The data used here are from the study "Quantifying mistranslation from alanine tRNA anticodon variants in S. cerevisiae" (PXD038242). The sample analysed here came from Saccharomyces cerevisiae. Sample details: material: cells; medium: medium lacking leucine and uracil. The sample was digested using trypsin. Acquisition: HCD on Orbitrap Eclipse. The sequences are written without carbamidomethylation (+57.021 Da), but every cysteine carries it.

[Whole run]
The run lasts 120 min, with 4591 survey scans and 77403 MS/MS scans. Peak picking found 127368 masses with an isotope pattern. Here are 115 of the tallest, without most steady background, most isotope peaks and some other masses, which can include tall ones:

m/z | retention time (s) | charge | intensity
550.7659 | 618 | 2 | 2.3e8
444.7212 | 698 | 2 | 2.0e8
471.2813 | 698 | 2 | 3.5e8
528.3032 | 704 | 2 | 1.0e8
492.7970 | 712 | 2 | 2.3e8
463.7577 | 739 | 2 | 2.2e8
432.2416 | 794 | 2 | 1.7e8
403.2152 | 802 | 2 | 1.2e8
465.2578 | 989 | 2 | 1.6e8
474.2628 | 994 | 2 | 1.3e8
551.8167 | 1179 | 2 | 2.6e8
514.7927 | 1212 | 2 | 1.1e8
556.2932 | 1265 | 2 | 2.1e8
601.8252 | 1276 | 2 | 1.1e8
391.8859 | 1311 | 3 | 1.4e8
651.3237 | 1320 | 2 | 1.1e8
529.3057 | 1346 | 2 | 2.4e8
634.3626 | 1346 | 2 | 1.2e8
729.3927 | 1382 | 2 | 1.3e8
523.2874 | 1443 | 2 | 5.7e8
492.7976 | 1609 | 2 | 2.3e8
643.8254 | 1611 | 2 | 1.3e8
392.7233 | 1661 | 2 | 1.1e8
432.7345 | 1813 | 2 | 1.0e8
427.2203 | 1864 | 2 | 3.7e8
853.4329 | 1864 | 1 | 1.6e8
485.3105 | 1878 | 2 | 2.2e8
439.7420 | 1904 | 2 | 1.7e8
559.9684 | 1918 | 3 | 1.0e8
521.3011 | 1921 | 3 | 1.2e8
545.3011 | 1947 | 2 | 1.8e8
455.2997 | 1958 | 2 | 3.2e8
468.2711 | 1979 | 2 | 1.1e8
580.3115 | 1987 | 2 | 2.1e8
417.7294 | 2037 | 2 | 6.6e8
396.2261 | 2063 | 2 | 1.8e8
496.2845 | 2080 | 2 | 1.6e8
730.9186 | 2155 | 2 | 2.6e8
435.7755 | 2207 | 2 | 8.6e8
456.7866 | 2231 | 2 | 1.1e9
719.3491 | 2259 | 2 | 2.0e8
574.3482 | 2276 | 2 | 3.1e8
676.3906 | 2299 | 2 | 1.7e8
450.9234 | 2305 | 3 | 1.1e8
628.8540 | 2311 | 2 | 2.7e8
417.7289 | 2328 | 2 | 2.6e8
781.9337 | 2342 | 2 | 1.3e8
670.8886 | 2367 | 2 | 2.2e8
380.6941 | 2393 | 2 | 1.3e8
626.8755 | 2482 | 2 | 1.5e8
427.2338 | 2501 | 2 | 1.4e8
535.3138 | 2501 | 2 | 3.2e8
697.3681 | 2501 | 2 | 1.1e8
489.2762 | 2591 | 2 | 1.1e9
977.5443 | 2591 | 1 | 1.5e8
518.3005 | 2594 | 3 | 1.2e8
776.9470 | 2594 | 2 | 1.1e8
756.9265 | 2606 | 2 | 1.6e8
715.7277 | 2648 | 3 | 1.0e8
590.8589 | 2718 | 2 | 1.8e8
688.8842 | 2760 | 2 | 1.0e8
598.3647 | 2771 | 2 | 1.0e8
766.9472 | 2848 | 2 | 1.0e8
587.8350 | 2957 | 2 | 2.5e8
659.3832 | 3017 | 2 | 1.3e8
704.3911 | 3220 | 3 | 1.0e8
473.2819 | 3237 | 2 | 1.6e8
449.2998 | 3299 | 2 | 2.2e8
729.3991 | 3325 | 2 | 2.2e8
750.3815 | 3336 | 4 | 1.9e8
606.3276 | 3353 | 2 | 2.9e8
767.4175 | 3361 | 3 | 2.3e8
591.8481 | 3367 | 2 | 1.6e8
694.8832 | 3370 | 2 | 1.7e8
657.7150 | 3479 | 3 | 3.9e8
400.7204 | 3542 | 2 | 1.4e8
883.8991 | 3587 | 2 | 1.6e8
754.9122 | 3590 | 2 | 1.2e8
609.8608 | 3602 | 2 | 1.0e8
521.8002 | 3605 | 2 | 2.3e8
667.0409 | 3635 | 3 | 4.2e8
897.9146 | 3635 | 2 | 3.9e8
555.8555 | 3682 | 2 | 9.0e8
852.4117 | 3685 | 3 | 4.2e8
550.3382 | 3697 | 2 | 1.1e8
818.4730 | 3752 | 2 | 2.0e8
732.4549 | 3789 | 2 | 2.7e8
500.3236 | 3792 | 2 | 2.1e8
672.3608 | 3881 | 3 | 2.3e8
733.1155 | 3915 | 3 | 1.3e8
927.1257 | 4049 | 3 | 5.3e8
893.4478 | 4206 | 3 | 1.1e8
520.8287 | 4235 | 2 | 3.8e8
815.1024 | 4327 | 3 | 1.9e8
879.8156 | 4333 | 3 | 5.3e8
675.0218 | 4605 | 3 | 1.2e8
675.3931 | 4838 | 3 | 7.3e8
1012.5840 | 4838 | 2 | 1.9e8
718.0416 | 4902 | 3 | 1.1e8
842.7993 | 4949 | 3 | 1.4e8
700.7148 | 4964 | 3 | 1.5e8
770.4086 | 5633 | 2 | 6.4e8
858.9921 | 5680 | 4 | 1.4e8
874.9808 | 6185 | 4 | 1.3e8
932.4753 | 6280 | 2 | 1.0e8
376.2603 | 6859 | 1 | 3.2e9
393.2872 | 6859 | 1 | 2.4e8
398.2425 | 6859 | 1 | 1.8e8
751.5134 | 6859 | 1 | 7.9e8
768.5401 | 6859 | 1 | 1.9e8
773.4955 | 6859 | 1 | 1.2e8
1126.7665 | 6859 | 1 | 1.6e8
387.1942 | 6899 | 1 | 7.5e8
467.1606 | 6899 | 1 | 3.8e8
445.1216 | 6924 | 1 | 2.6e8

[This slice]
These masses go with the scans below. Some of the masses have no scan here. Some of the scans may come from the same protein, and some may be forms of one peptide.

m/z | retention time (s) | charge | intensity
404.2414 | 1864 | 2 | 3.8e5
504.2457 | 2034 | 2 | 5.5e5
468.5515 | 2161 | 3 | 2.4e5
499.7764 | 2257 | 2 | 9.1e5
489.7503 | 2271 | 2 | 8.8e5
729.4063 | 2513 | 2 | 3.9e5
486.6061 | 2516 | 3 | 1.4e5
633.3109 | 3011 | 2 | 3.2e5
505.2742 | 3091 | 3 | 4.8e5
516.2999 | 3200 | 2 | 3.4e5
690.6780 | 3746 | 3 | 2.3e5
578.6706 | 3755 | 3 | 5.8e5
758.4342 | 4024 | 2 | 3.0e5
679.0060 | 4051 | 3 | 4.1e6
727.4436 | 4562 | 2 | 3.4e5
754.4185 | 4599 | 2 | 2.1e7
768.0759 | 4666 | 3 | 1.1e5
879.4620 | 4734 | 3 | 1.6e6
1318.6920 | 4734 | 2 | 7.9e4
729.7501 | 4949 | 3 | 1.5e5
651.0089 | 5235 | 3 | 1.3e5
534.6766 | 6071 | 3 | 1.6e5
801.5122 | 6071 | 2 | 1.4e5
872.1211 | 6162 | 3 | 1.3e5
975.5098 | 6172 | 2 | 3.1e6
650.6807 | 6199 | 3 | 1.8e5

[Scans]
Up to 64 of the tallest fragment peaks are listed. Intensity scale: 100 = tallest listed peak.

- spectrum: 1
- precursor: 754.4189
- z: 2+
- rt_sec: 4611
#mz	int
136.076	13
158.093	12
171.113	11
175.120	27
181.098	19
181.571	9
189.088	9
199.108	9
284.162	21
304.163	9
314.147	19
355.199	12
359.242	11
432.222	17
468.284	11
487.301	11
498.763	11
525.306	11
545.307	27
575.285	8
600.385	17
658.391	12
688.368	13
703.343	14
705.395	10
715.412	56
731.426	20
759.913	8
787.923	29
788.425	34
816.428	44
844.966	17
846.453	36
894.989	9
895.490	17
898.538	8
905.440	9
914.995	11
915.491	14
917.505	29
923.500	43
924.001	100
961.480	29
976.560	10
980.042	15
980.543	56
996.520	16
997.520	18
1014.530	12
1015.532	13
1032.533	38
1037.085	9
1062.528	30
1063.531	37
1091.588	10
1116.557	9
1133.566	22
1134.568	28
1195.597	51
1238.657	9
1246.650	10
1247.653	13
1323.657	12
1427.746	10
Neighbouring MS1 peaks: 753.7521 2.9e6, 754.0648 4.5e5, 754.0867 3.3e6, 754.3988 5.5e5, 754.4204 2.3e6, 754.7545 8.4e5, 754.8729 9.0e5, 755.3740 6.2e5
Proposed peptide: LGVFDSFQK(ac)GVLR
Probability correct: 0.90
Close rivals: none close
Peaks accounted for:
y1-NH3+	158.09
b2+	171.11
y1+	175.12
y8+	976.56
y9+	1091.59
y10+	1238.66

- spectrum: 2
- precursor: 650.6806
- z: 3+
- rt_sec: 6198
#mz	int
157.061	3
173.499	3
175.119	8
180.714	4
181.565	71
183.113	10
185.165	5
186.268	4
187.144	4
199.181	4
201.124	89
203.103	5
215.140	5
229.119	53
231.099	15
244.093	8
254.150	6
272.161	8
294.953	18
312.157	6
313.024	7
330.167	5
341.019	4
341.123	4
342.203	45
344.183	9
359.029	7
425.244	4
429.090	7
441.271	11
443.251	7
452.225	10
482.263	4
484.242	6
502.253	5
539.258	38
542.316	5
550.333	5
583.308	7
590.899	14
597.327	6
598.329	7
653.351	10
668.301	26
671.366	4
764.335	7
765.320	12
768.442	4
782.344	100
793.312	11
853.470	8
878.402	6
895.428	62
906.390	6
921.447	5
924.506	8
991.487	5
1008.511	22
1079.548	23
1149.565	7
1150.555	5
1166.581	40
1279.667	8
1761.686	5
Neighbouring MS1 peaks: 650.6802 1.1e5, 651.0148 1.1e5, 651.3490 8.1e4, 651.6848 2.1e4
Proposed peptide: DLLVTEISALINESYNR
Probability correct: 0.99
Close rivals: none close
Peaks accounted for:
y1+	175.12
a2+	201.12
int TE-CO	203.10
b2+	229.12
int TE	231.10
int NE	244.09
int ISA-H2O	254.15
int ISA	272.16
int VTE-H2O	312.16
int VTE	330.17
b3+	342.20
int TEI	344.18
b4+	441.27
int LVTE	443.25
y3+	452.23
y4+	539.26
b5+	542.32
b6-H2O+	653.35
y5+	668.30
b6+	671.37
y6-H2O+	764.34
y6-NH3+	765.32
y6+	782.34
b8-H2O+	853.47
y7-NH3+	878.40
y7+	895.43
b9-H2O+	924.51
y8-NH3+	991.49
y8+	1008.51
y9+	1079.55
y10-NH3+	1149.57
y10+	1166.58
y11+	1279.67

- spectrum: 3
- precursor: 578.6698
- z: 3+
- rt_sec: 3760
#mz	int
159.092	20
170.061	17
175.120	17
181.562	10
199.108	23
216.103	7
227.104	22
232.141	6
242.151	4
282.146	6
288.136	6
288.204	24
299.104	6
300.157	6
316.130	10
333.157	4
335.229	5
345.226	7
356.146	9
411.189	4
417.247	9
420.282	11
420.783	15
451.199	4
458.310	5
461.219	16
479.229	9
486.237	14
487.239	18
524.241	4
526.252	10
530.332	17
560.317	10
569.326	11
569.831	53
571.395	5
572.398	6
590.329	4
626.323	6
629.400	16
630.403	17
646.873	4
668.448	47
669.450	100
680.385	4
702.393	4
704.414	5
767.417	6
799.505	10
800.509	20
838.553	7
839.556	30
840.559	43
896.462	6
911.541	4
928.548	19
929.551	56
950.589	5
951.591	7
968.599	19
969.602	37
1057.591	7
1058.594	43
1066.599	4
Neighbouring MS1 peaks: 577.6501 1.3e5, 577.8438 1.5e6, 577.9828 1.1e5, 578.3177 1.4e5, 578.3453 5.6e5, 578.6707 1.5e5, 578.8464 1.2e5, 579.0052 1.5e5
Proposed peptide: LSIQLLK(ac)ESPSHALR
Probability correct: 0.90
Close rivals: none close
Peaks accounted for:
y1+	175.12
y2+	288.20
y10++	590.33
y11++	646.87
y6+	680.39
y12-NH3++	702.39
y7+	767.42
y8+	896.46

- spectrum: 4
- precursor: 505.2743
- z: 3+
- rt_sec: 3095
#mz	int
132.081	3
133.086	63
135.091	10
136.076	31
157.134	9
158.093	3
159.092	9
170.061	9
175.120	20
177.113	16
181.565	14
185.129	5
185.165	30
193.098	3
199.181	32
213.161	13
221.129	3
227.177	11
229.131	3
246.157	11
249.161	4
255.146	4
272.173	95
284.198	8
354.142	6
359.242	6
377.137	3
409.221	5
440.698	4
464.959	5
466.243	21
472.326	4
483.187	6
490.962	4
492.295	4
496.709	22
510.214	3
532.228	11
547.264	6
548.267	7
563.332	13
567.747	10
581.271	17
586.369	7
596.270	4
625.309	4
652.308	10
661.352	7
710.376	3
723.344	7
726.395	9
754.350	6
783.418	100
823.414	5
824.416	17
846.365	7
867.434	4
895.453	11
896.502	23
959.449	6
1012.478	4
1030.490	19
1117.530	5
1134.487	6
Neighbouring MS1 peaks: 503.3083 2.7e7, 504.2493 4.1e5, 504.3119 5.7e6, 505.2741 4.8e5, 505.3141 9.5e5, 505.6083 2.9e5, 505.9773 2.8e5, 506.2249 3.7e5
Proposed peptide: IVALSYIEHTDPR
Probability correct: 0.99
Close rivals: none close
Peaks accounted for:
immonium Y	136.08
y1-NH3+	158.09
y1+	175.12
a2+	185.17
b2+	213.16
y2-NH3+	255.15
y2+	272.17
b3+	284.20
int HTD	354.14
int EHTD	483.19
y5+	625.31
b12-H2O++	661.35
y6+	754.35
y7+	867.43
y8+	1030.49
y9+	1117.53

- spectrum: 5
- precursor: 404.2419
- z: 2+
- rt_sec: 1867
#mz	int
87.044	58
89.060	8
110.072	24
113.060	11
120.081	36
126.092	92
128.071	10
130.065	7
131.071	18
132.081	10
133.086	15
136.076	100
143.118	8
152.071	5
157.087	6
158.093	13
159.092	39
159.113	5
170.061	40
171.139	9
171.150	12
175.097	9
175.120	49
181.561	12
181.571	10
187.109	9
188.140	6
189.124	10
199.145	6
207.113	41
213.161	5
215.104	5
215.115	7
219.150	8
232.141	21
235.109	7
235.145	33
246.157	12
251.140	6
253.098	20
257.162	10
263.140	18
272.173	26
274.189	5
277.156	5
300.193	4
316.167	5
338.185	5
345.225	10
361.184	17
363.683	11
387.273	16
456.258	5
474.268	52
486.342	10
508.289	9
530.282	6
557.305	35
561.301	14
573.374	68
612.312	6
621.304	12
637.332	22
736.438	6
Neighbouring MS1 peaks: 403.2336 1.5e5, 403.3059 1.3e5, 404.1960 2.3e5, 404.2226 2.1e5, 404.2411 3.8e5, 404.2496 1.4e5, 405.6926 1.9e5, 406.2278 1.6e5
Proposed peptide: AYSVIVR
Probability correct: 0.99
Close rivals: none close
Peaks accounted for:
immonium Y	136.08
y1-NH3+	158.09
y1+	175.12
a2+	207.11
b2+	235.11
y2-NH3+	257.16
y2+	274.19
int SVI	300.19
y3+	387.27
y4+	486.34
y5+	573.37
y6+	736.44

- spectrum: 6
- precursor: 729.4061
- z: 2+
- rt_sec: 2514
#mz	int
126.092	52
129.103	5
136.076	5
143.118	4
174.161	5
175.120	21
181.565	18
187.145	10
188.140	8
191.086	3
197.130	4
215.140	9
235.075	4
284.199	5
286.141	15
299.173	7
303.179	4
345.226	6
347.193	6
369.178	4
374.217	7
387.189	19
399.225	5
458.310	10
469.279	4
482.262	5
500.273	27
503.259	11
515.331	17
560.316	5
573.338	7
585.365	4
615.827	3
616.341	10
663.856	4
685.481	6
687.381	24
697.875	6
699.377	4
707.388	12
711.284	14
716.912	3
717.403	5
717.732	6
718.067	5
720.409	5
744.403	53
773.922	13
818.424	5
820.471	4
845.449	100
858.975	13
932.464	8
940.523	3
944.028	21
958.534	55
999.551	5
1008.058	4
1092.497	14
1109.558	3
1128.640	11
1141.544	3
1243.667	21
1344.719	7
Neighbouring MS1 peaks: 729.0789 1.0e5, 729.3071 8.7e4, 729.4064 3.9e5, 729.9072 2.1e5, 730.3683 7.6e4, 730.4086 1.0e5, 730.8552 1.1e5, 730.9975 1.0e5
Proposed peptide: ITDK(ac)LTGNDIK(ac)R
Probability correct: 0.90
Close rivals: none close
Peaks accounted for:
immonium K(ac)-NH3	126.09
immonium K(ac)	143.12
y1+	175.12
a2+	187.15
b2-H2O+	197.13
b2+	215.14
int K(ac)L	284.20
int DK(ac)	286.14
y2+	345.23
int TDK(ac)-H2O	369.18
int TDK(ac)	387.19
int DK(ac)L	399.23
y3+	458.31
b4-H2O+	482.26
b4+	500.27
y4+	573.34
y11-H2O++	663.86
y5+	687.38
y6+	744.40
y7+	845.45
y8-H2O+	940.52
y8+	958.53
y9+	1128.64
y10+	1243.67
y11+	1344.72

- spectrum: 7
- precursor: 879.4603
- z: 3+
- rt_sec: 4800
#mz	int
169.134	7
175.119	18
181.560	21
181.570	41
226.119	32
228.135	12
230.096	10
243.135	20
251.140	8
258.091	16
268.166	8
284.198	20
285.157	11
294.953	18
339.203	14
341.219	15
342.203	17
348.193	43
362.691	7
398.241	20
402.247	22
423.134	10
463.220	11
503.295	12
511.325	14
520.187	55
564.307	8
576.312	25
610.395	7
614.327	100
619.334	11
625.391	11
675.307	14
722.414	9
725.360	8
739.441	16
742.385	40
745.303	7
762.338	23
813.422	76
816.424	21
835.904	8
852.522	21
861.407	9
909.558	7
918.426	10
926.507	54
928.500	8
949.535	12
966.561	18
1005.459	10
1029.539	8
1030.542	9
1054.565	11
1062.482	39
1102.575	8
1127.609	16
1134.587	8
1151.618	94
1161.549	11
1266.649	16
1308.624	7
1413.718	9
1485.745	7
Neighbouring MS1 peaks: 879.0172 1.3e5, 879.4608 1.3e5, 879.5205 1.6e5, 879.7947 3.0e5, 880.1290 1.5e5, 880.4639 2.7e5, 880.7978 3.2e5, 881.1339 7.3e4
Proposed peptide: LEVLK(ac)NLNPCFDPQLAQPDNLR
Probability correct: 0.99
Close rivals: none close
Peaks accounted for:
y1+	175.12
int PQ	226.12
int NL	228.14
int PC-CO	230.10
b2+	243.14
int PC	258.09
int LK(ac)	284.20
int K(ac)N	285.16
int PQL	339.20
b3+	342.20
y6-H2O++	362.69
int LK(ac)N	398.24
y3+	402.25
int CFD	423.13
int LK(ac)NL	511.33
int PCFD	520.19
y10++	576.31
y5+	614.33
b5+	625.39
b6-NH3+	722.41
y6-NH3+	725.36
b6+	739.44
y6+	742.39
int PCFDPQ	745.30
y7+	813.42
y14++	835.90
b7+	852.52
y8+	926.51
b8-NH3+	949.54
b8+	966.56
y9+	1054.57
y10-NH3+	1134.59
y10+	1151.62
y11+	1266.65
y12+	1413.72
b12+	1485.75

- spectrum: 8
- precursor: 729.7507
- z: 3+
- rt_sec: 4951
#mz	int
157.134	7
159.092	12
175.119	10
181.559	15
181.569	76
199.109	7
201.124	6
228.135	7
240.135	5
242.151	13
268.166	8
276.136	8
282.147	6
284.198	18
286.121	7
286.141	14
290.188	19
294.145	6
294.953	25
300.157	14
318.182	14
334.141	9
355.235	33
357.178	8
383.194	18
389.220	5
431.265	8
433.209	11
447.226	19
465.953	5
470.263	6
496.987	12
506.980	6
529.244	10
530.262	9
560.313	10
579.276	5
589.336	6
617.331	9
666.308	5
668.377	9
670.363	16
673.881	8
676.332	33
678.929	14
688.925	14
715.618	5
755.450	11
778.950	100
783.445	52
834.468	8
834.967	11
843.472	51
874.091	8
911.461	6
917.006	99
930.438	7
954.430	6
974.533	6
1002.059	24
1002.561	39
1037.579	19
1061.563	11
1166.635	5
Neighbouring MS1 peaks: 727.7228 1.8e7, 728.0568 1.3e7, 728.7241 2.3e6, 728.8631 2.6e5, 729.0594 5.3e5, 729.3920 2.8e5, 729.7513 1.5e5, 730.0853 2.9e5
Proposed peptide: IAK(ac)FEPLFSVISSK(ac)QRPR
Probability correct: 0.40
Close rivals: something else (0.60)
Peaks accounted for:
a2+	157.13
y1+	175.12
b3+	355.24
int AK(ac)F	389.22
int K(ac)FE	447.23
y16+++	668.38
y11++	673.88
y13++	778.95
y14-H2O++	834.47
y14-NH3++	834.97
y14++	843.47
y15++	917.01
y16++	1002.06
y16++ isotope	1002.56
y17++	1037.58

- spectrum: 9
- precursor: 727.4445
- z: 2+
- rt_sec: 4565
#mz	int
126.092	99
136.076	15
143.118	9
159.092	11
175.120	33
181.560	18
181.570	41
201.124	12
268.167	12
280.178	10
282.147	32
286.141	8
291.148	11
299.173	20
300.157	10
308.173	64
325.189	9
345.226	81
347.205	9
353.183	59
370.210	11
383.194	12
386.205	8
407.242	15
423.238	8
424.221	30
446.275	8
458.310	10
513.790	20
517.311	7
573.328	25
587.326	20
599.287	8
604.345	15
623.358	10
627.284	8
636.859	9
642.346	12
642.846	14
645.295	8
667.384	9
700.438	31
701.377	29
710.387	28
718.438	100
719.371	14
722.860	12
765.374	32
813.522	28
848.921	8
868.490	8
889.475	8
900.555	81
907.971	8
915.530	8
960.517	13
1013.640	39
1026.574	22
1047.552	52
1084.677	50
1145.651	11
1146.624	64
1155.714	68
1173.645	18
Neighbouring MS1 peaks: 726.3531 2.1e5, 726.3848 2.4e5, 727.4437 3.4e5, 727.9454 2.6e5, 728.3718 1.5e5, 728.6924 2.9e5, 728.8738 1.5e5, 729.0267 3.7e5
Proposed peptide: QK(ac)AALSIIEK(ac)IR
Probability correct: 0.90
Close rivals: none close
Peaks accounted for:
immonium K(ac)-NH3	126.09
immonium K(ac)	143.12
y1+	175.12
b2-NH3+	282.15
b2+	299.17
b3-NH3+	353.18
b3+	370.21
b4-H2O+	423.24
b4-NH3+	424.22
y3+	458.31
b6-H2O+	623.36
y5+	700.44
prec-H2O++	718.44
y6+	813.52
y7+	900.56
y8+	1013.64
y9+	1084.68
y10+	1155.71

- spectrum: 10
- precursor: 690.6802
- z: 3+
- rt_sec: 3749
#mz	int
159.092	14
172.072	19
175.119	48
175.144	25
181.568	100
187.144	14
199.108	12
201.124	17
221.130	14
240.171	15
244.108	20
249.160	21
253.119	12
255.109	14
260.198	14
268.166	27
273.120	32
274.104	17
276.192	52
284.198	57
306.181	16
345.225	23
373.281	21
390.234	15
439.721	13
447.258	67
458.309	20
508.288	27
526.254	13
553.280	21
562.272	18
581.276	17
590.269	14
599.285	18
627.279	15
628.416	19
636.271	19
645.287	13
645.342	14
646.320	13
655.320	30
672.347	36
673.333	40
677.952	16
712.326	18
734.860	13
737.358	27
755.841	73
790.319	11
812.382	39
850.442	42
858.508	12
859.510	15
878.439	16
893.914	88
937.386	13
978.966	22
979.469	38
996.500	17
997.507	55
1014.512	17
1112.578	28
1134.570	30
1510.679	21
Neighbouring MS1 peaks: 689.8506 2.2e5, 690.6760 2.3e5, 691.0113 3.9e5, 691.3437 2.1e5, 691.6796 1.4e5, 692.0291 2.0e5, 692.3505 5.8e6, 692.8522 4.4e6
Proposed peptide: IK(ac)YISCEHFINDSFVR
Probability correct: 0.99
Close rivals: none close
Peaks accounted for:
y1+	175.12
b2+	284.20
b3+	447.26
y4+	508.29
y11++	712.33
y6+	737.36
y12++	755.84
y13++	812.38
y7+	850.44
y14++	893.91
y15++	978.97
y15++ isotope	979.47
y8+	997.51
y9+	1134.57
y12+	1510.68

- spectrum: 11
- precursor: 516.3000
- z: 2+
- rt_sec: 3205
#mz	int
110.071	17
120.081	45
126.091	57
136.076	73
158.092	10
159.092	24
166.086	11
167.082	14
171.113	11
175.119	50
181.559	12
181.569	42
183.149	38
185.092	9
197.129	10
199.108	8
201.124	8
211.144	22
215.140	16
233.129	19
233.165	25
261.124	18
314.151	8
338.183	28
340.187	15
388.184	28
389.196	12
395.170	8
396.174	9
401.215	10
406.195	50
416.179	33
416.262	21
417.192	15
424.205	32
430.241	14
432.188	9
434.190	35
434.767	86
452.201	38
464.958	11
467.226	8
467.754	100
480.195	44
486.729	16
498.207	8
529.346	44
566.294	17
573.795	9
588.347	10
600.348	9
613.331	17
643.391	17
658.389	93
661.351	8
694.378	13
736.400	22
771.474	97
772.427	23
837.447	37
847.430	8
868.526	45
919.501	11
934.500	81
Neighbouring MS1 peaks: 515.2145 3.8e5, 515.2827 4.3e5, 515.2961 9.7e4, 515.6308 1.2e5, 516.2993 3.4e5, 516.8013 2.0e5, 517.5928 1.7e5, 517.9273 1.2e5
Proposed peptide: YPLELIQR
Probability correct: 0.99
Close rivals: none close
Peaks accounted for:
immonium Y	136.08
y1-NH3+	158.09
y1+	175.12
a2+	233.13
b2+	261.12
int PLE	340.19
y3+	416.26
y7++	434.77
y4+	529.35
y5+	658.39
y6+	771.47
y7+	868.53

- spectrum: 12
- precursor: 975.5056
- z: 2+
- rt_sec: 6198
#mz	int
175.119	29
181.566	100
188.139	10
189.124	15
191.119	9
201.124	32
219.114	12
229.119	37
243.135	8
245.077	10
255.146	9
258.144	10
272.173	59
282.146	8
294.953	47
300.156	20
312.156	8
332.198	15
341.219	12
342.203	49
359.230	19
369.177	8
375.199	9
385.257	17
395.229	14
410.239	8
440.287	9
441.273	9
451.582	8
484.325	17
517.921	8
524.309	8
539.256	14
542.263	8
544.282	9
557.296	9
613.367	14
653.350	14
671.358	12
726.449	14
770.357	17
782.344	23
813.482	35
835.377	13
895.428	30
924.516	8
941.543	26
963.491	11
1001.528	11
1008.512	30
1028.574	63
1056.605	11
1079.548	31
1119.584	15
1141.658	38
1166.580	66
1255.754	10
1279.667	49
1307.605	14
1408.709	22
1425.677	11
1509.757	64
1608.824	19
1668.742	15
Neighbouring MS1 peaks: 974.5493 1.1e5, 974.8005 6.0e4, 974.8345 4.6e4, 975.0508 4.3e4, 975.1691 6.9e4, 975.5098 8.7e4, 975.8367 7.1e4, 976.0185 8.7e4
The same neutral mass as scan 2, in a different charge state and at about the same time. The peaks in common include that scan's y1+, y4+, y6+, y7+, y8+, y9+, y10+ and y11+.
Proposed peptide: DLLVTEISALINESYNR
Probability correct: 0.90
Close rivals: none close
Peaks accounted for:
y1+	175.12
a2+	201.12
b2+	229.12
int EI	243.14
int LIN	341.22
b3+	342.20
b4+	441.27
b5-H2O+	524.31
y4+	539.26
b6-H2O+	653.35
b6+	671.36
y6+	782.34
y7+	895.43
y8+	1008.51
y9+	1079.55
y10+	1166.58
y11+	1279.67
y12+	1408.71
y13+	1509.76
y14+	1608.82

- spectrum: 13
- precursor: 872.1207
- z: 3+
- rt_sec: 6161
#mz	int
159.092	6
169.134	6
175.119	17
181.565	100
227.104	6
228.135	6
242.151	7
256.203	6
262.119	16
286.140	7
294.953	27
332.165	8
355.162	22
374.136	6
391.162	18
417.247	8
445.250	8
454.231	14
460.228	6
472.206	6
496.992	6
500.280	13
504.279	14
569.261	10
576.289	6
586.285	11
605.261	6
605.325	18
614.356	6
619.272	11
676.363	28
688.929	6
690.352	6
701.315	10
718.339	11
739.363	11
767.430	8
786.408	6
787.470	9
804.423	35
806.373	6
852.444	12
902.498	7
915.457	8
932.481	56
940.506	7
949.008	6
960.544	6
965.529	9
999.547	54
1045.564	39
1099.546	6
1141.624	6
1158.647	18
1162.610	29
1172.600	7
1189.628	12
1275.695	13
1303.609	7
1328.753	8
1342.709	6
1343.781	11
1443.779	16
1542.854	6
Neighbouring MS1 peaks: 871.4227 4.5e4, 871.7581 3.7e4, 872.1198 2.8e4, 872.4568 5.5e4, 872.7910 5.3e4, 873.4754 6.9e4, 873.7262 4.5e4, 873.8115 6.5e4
Proposed peptide: FNELDVPEQVDK(ac)LIQQATSIER
Probability correct: 0.99
Close rivals: none close
Peaks accounted for:
y1+	175.12
int PE	227.10
int QV	228.14
int IQ	242.15
b2+	262.12
int DK(ac)	286.14
int PEQ	355.16
b3-NH3+	374.14
b3+	391.16
y3+	417.25
int VPEQ	454.23
int NELD	472.21
y4+	504.28
int PEQVD	569.26
y5+	605.33
b5+	619.27
y6+	676.36
b6-NH3+	701.32
b6+	718.34
int PEQVDK(ac)	739.36
y7-H2O+	786.41
y7+	804.42
y8-NH3+	915.46
y8+	932.48
y16++	949.01
y9+	1045.56
b19++	1099.55
y10-NH3+	1141.62
y10+	1158.65
y11+	1328.75
y12+	1443.78
y13+	1542.85

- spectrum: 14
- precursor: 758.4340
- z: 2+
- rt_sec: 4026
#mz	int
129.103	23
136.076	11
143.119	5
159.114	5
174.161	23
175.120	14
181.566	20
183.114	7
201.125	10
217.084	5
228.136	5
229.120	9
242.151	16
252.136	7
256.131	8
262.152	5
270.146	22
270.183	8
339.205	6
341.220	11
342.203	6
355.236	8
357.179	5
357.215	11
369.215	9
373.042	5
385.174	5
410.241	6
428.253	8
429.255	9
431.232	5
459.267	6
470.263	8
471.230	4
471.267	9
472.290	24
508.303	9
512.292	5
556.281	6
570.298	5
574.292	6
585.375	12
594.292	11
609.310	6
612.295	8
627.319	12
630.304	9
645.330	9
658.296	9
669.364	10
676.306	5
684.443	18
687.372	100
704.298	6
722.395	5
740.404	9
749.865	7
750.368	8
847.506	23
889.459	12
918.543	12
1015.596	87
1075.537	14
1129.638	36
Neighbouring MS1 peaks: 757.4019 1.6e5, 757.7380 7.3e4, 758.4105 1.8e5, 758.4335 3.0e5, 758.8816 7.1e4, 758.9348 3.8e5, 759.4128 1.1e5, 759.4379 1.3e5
Proposed peptide: LSSVNPAYVIPSIR
Probability correct: 0.99
Close rivals: none close
Peaks accounted for:
immonium Y	136.08
y1+	175.12
b2-H2O+	183.11
b2+	201.13
b3-H2O+	270.15
b4-H2O+	369.22
int PAYV	431.23
y4+	472.29
y9++	508.30
y5+	585.38
b7+	669.36
y6+	684.44
y7+	847.51
y8+	918.54
y9+	1015.60
y10+	1129.64

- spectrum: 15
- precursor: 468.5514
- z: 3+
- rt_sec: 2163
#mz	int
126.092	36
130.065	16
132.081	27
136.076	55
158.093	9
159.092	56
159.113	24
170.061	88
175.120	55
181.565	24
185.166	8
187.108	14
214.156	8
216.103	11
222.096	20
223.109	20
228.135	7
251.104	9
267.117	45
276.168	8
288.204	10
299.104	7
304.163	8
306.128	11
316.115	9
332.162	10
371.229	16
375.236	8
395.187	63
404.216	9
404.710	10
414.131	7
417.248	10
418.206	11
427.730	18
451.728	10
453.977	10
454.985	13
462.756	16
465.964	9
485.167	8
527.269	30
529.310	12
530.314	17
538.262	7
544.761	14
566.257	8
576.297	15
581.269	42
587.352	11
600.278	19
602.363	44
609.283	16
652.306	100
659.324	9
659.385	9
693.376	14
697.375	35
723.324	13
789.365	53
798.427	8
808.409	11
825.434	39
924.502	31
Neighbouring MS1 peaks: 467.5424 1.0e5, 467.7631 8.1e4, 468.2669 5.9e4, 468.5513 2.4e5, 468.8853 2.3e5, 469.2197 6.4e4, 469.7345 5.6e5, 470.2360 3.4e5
Proposed peptide: WEDALHAYNER
Probability correct: 0.99
Close rivals: none close
Peaks accounted for:
immonium Y	136.08
y1-NH3+	158.09
immonium W	159.09
y1+	175.12
y2+	304.16
int EDA	316.12
y6++	395.19
y3+	418.21
y7++	451.73
y9++	544.76
y4+	581.27
y10-H2O++	600.28
y10++	609.28
y5+	652.31
y6+	789.37

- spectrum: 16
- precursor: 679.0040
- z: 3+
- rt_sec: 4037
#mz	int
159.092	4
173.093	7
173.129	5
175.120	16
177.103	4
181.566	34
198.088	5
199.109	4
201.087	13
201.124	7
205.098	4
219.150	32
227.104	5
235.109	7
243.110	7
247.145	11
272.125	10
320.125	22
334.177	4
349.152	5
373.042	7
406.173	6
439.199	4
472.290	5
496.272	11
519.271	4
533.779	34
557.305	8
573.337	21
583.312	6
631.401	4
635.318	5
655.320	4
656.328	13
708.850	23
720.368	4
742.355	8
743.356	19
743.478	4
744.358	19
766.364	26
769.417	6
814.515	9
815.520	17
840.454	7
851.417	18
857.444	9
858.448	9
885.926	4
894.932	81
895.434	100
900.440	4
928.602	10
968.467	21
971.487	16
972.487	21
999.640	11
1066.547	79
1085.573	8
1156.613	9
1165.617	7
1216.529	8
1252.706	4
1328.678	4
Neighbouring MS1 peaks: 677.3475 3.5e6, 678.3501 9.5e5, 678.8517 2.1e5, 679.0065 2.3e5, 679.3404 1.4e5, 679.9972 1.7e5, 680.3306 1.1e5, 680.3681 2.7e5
Proposed peptide: VFSK(ac)DFYDRFDTPLSR
Probability correct: 0.99
Close rivals: none close
Peaks accounted for:
y1+	175.12
a2+	219.15
b2+	247.15
b3+	334.18
y4+	472.29
y8++	496.27
y5+	573.34
y10++	635.32
y11++	708.85
y13++	851.42
y14-H2O++	885.93
y14++	894.93
y14++ isotope	895.43
y15++	968.47

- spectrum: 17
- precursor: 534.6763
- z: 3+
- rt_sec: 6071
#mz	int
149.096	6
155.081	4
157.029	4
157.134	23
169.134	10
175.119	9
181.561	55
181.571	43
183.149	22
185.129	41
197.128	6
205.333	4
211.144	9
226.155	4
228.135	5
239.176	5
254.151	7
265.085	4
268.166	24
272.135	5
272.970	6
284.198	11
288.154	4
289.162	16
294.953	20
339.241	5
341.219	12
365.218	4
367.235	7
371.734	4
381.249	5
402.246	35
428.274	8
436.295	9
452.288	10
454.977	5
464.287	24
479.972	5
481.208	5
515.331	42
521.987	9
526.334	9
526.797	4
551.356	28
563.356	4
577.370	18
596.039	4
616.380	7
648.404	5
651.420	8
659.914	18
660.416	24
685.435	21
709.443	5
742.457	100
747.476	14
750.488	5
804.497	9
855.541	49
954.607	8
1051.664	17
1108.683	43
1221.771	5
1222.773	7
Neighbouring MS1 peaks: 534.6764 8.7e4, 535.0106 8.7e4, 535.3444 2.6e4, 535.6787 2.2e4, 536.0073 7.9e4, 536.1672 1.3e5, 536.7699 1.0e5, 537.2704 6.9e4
Proposed peptide: LAVPLGPVLGK(ac)LLNR
Probability correct: 0.99
Close rivals: none close
Peaks accounted for:
int GP	155.08
a2+	157.13
int VP-CO	169.13
y1+	175.12
int PL-CO	183.15
b2+	185.13
int VP	197.13
int PL	211.14
int GK(ac)	228.14
int GPV	254.15
int AVP	268.17
y2-NH3+	272.14
b3+	284.20
y2+	289.16
int LGK(ac)	341.22
int PLGP	365.22
int VPLG	367.24
y6++	371.73
b4+	381.25
y3+	402.25
y7++	428.27
int PLGPV	464.29
y4+	515.33
y9++	526.33
b6+	551.36
int PLGPVL	577.37
b7+	648.40
y12++	659.91
y12++ isotope	660.42
y5+	685.44
y13++	709.44
y6+	742.46
b8+	747.48
y7+	855.54
y8+	954.61
y9+	1051.66
y10+	1108.68
y11+	1221.77
y11+ isotope	1222.77

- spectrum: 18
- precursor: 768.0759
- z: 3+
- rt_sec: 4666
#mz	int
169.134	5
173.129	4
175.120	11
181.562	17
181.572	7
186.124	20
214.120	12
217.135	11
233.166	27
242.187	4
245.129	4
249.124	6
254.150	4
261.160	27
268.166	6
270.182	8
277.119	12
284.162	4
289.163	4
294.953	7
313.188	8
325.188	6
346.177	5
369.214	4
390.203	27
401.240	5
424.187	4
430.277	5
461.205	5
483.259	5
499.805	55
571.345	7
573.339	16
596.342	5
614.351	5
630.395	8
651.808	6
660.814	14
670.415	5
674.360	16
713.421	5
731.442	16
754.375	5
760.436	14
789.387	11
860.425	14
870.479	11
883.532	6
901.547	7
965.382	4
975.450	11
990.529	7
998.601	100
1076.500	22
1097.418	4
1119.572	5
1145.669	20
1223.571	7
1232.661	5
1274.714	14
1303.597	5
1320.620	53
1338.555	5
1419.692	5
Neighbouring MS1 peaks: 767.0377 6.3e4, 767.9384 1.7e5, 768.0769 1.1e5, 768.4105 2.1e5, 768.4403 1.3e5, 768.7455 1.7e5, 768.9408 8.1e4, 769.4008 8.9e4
Proposed peptide: NVVSTLVK(ac)VPFTDADGNTINR
Probability correct: 0.99
Close rivals: none close
Peaks accounted for:
y1+	175.12
a2+	186.12
b2+	214.12
y2+	289.16
b3+	313.19
int PFT	346.18
int VSTL	401.24
int PFTD	461.21
b5-H2O+	483.26
b6-H2O+	596.34
b6+	614.35
y12-H2O++	651.81
y12++	660.81
y6+	674.36
b7+	713.42
y7+	789.39
y8+	860.43
b8+	883.53
y9+	975.45
y10+	1076.50
y11+	1223.57
y12-NH3+	1303.60
y12+	1320.62
y13+	1419.69

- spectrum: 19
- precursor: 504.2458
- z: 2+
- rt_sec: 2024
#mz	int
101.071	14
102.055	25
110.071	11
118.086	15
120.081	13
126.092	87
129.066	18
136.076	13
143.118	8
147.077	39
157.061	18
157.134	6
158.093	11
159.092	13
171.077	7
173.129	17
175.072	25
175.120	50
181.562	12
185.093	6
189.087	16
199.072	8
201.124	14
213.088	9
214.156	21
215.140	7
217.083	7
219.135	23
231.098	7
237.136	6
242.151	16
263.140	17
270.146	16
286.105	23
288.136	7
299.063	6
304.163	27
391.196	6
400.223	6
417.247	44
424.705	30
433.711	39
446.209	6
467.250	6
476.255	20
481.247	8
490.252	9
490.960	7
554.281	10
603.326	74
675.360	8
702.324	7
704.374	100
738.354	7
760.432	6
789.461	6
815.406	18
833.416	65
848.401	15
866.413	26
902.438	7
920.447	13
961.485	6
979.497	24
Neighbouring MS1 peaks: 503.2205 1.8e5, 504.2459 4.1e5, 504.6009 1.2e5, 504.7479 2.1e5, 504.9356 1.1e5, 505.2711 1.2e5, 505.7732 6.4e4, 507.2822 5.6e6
Proposed peptide: SSETWLER
Probability correct: 0.99
Close rivals: none close
Peaks accounted for:
immonium E	102.06
a2+	147.08
b2-H2O+	157.06
y1-NH3+	158.09
immonium W	159.09
b2+	175.07
y1+	175.12
int SE-CO	189.09
int SE-H2O	199.07
int ET-H2O	213.09
int SE	217.08
int ET	231.10
b3-H2O+	286.11
int TW	288.14
y2+	304.16
y3-NH3+	400.22
y3+	417.25
y4+	603.33
y5+	704.37
y6-H2O+	815.41
y6+	833.42
y7-H2O+	902.44
y7+	920.45

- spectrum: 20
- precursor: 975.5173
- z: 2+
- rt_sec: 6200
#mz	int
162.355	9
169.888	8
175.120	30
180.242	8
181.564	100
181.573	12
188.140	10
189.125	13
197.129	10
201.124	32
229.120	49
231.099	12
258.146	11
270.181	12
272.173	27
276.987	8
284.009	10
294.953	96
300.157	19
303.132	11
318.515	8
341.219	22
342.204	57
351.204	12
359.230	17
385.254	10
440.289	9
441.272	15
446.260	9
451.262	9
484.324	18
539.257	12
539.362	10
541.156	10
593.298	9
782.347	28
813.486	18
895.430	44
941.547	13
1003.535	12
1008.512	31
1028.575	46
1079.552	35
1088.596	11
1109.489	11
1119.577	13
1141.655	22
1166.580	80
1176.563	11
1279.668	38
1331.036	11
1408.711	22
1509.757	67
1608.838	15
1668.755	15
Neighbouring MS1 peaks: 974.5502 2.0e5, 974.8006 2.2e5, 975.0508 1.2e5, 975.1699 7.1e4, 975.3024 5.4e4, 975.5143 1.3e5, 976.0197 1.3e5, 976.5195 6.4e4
Same neutral mass as scan 2, in a different charge state and at about the same time. Recurring here: that scan's y1+, y4+, y6+, y7+, y8+, y9+, y10+ and y11+.
Proposed peptide: DLLVTEISALINESYNR
Probability correct: 0.99
Close rivals: none close
Peaks accounted for:
y1+	175.12
a2+	201.12
b2+	229.12
int TE	231.10
int LIN	341.22
b3+	342.20
b4+	441.27
y4+	539.26
y6+	782.35
y7+	895.43
y8+	1008.51
y9+	1079.55
y10+	1166.58
y11+	1279.67
y12+	1408.71
y13+	1509.76
y14+	1608.84
Further peaks fit a co-eluting peptide: EGILM(ox)AVDHLDDVDEILSQSLEVIPR, 3+, precursor 974.84. Ions: y2+ 272.17, b3+ 300.16, y3+ 385.25, y4+ 484.32, y7+ 813.49, y8+ 941.55, y9+ 1028.58, y10+ 1141.66, b15+ 1668.76

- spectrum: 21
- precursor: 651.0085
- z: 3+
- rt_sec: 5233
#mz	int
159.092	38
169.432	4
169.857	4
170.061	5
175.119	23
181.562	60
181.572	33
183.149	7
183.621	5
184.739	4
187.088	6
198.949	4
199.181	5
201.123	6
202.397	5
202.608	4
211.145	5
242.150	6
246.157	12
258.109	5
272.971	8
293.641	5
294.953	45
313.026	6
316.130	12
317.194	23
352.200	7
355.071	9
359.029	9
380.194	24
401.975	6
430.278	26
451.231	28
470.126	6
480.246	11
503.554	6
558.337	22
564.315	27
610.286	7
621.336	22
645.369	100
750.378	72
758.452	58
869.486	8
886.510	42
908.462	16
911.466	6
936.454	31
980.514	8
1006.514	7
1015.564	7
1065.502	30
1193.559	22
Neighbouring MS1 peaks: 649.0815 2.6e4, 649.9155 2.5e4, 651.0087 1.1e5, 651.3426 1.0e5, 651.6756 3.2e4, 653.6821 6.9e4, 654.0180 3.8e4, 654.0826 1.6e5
Proposed peptide: (ac)-SLHALGEWEQLSQLAAR
Probability correct: 0.65
Close rivals: something else (0.35)
Peaks accounted for:
immonium W	159.09
y1+	175.12
int LS	201.12
int QL	242.15
y2+	246.16
int EQ	258.11
int EW	316.13
y3+	317.19
a3+	352.20
b3+	380.19
y4+	430.28
b4+	451.23
y5+	558.34
b5+	564.32
b6+	621.34
y6+	645.37
b7+	750.38
y7+	758.45
y8-NH3+	869.49
y8+	886.51
a8+	908.46
b8+	936.45
y9+	1015.56
b9+	1065.50
b10+	1193.56

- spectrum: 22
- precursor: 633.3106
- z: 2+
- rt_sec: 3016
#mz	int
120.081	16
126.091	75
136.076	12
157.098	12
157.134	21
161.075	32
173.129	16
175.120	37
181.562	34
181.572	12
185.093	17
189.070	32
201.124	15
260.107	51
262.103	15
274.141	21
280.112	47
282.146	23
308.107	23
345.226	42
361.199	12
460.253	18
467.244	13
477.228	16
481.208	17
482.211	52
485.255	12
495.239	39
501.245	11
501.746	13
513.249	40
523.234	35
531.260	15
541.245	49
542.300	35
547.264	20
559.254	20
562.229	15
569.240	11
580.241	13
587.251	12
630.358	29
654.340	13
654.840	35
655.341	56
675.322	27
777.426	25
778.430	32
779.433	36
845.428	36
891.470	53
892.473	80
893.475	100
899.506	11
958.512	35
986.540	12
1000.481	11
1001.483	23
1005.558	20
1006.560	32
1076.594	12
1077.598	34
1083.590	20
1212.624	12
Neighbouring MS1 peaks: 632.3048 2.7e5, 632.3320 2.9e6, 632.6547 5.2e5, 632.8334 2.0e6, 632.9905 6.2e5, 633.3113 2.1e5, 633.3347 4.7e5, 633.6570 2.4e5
Proposed peptide: CFLK(ac)QGEWR
Probability correct: 0.90
Close rivals: none close
Peaks accounted for:
immonium F	120.08
immonium K(ac)-NH3	126.09
y1+	175.12
a2+	280.11
b2+	308.11
y2+	361.20
y4+	547.26
y5+	675.32
y6+	845.43
y7+	958.51

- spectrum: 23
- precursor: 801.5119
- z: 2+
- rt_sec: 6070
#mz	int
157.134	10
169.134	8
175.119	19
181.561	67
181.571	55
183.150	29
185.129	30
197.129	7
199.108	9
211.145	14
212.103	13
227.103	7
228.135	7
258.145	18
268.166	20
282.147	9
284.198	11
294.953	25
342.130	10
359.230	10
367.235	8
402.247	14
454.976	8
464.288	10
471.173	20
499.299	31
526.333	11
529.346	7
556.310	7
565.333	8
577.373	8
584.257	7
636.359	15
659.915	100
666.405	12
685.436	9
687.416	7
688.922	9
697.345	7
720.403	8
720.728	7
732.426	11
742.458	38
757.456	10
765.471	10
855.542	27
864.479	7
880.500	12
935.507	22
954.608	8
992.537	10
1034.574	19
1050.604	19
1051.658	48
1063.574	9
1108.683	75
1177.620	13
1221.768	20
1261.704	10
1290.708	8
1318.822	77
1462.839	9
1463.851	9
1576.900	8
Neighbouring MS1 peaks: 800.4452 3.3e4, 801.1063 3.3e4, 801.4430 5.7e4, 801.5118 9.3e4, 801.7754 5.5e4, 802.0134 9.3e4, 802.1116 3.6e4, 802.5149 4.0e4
Same neutral mass as scan 17, in a different charge state and at about the same time. Recurring here: scan 17's y6+, y7+, y8+, y9+, y9++, y10+, y11+ and y12++.
Proposed peptide: LAVPLGPVLGK(ac)LLNR
Probability correct: 0.99
Close rivals: none close
Peaks accounted for:
a2+	157.13
int VP-CO	169.13
y1+	175.12
int PL-CO	183.15
b2+	185.13
int VP	197.13
int PL	211.15
int GK(ac)	228.14
int AVP	268.17
b3+	284.20
int VPLG	367.24
y3+	402.25
int PLGPV	464.29
y9++	526.33
int PLGPVL	577.37
y12++	659.92
y5+	685.44
y6+	742.46
y7+	855.54
y8+	954.61
y9+	1051.66
y10+	1108.68
y11+	1221.77
y12+	1318.82

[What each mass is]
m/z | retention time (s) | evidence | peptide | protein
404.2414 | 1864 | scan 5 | AYSVIVR | TOR1
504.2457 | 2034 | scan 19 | SSETWLER | TOR1 (or a close relative)
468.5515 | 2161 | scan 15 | WEDALHAYNER | TOR1
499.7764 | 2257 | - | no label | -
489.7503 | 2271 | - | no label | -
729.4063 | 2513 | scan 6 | ITDK(ac)LTGNDIK(ac)R | TOR1
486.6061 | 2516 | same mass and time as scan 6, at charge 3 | ITDK(ac)LTGNDIK(ac)R | TOR1
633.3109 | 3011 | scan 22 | CFLK(ac)QGEWR | TOR1 (or a close relative)
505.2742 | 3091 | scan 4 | IVALSYIEHTDPR | TOR1
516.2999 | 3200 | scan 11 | YPLELIQR | TOR1
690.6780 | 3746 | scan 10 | IK(ac)YISCEHFINDSFVR | TRZ1
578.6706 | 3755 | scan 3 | LSIQLLK(ac)ESPSHALR | TOR1
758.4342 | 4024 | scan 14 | LSSVNPAYVIPSIR | TOR1
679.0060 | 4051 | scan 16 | VFSK(ac)DFYDRFDTPLSR | TRZ1
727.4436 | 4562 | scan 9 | QK(ac)AALSIIEK(ac)IR | TOR1
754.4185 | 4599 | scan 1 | LGVFDSFQK(ac)GVLR | TRZ1
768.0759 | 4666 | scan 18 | NVVSTLVK(ac)VPFTDADGNTINR | TRZ1
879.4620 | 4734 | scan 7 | LEVLK(ac)NLNPCFDPQLAQPDNLR | TOR1
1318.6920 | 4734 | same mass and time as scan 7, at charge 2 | LEVLK(ac)NLNPCFDPQLAQPDNLR | TOR1
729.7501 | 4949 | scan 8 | IAK(ac)FEPLFSVISSK(ac)QRPR (only a guess) | TOR1, if the peptide is right
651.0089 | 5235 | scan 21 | (ac)-SLHALGEWEQLSQLAAR (uncertain) | TOR1, if the peptide is right
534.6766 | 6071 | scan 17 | LAVPLGPVLGK(ac)LLNR | TOR1
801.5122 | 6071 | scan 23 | LAVPLGPVLGK(ac)LLNR | TOR1
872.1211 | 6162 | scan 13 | FNELDVPEQVDK(ac)LIQQATSIER | TOR1
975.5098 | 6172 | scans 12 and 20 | DLLVTEISALINESYNR | TOR1
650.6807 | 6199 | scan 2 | DLLVTEISALINESYNR | TOR1

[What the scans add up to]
- Scans 1, 10, 16 and 18: 4 peptides of Ribonuclease Z (TRZ1, P36159). These scans cover residues 143-155, 355-370, 483-503 and 595-610 of its 838 residues.
- Scans 2, 3, 4, 5, 6, 7, 9, 11, 12, 13, 14, 15, 17, 19, 20, 22 and 23: 14 peptides of Serine/threonine-protein kinase TOR1 (TOR1, P35169). These scans cover residues 459-473, 587-599, 650-671, 695-708, 1240-1254, 1404-1414, 1517-1540, 1711-1719, 1809-1816, 1925-1936, 2246-2253 and 2425-2458 of its 2470 residues. 2 of the peptides could also come from a close relative. Scans 8 and 21 may belong here too.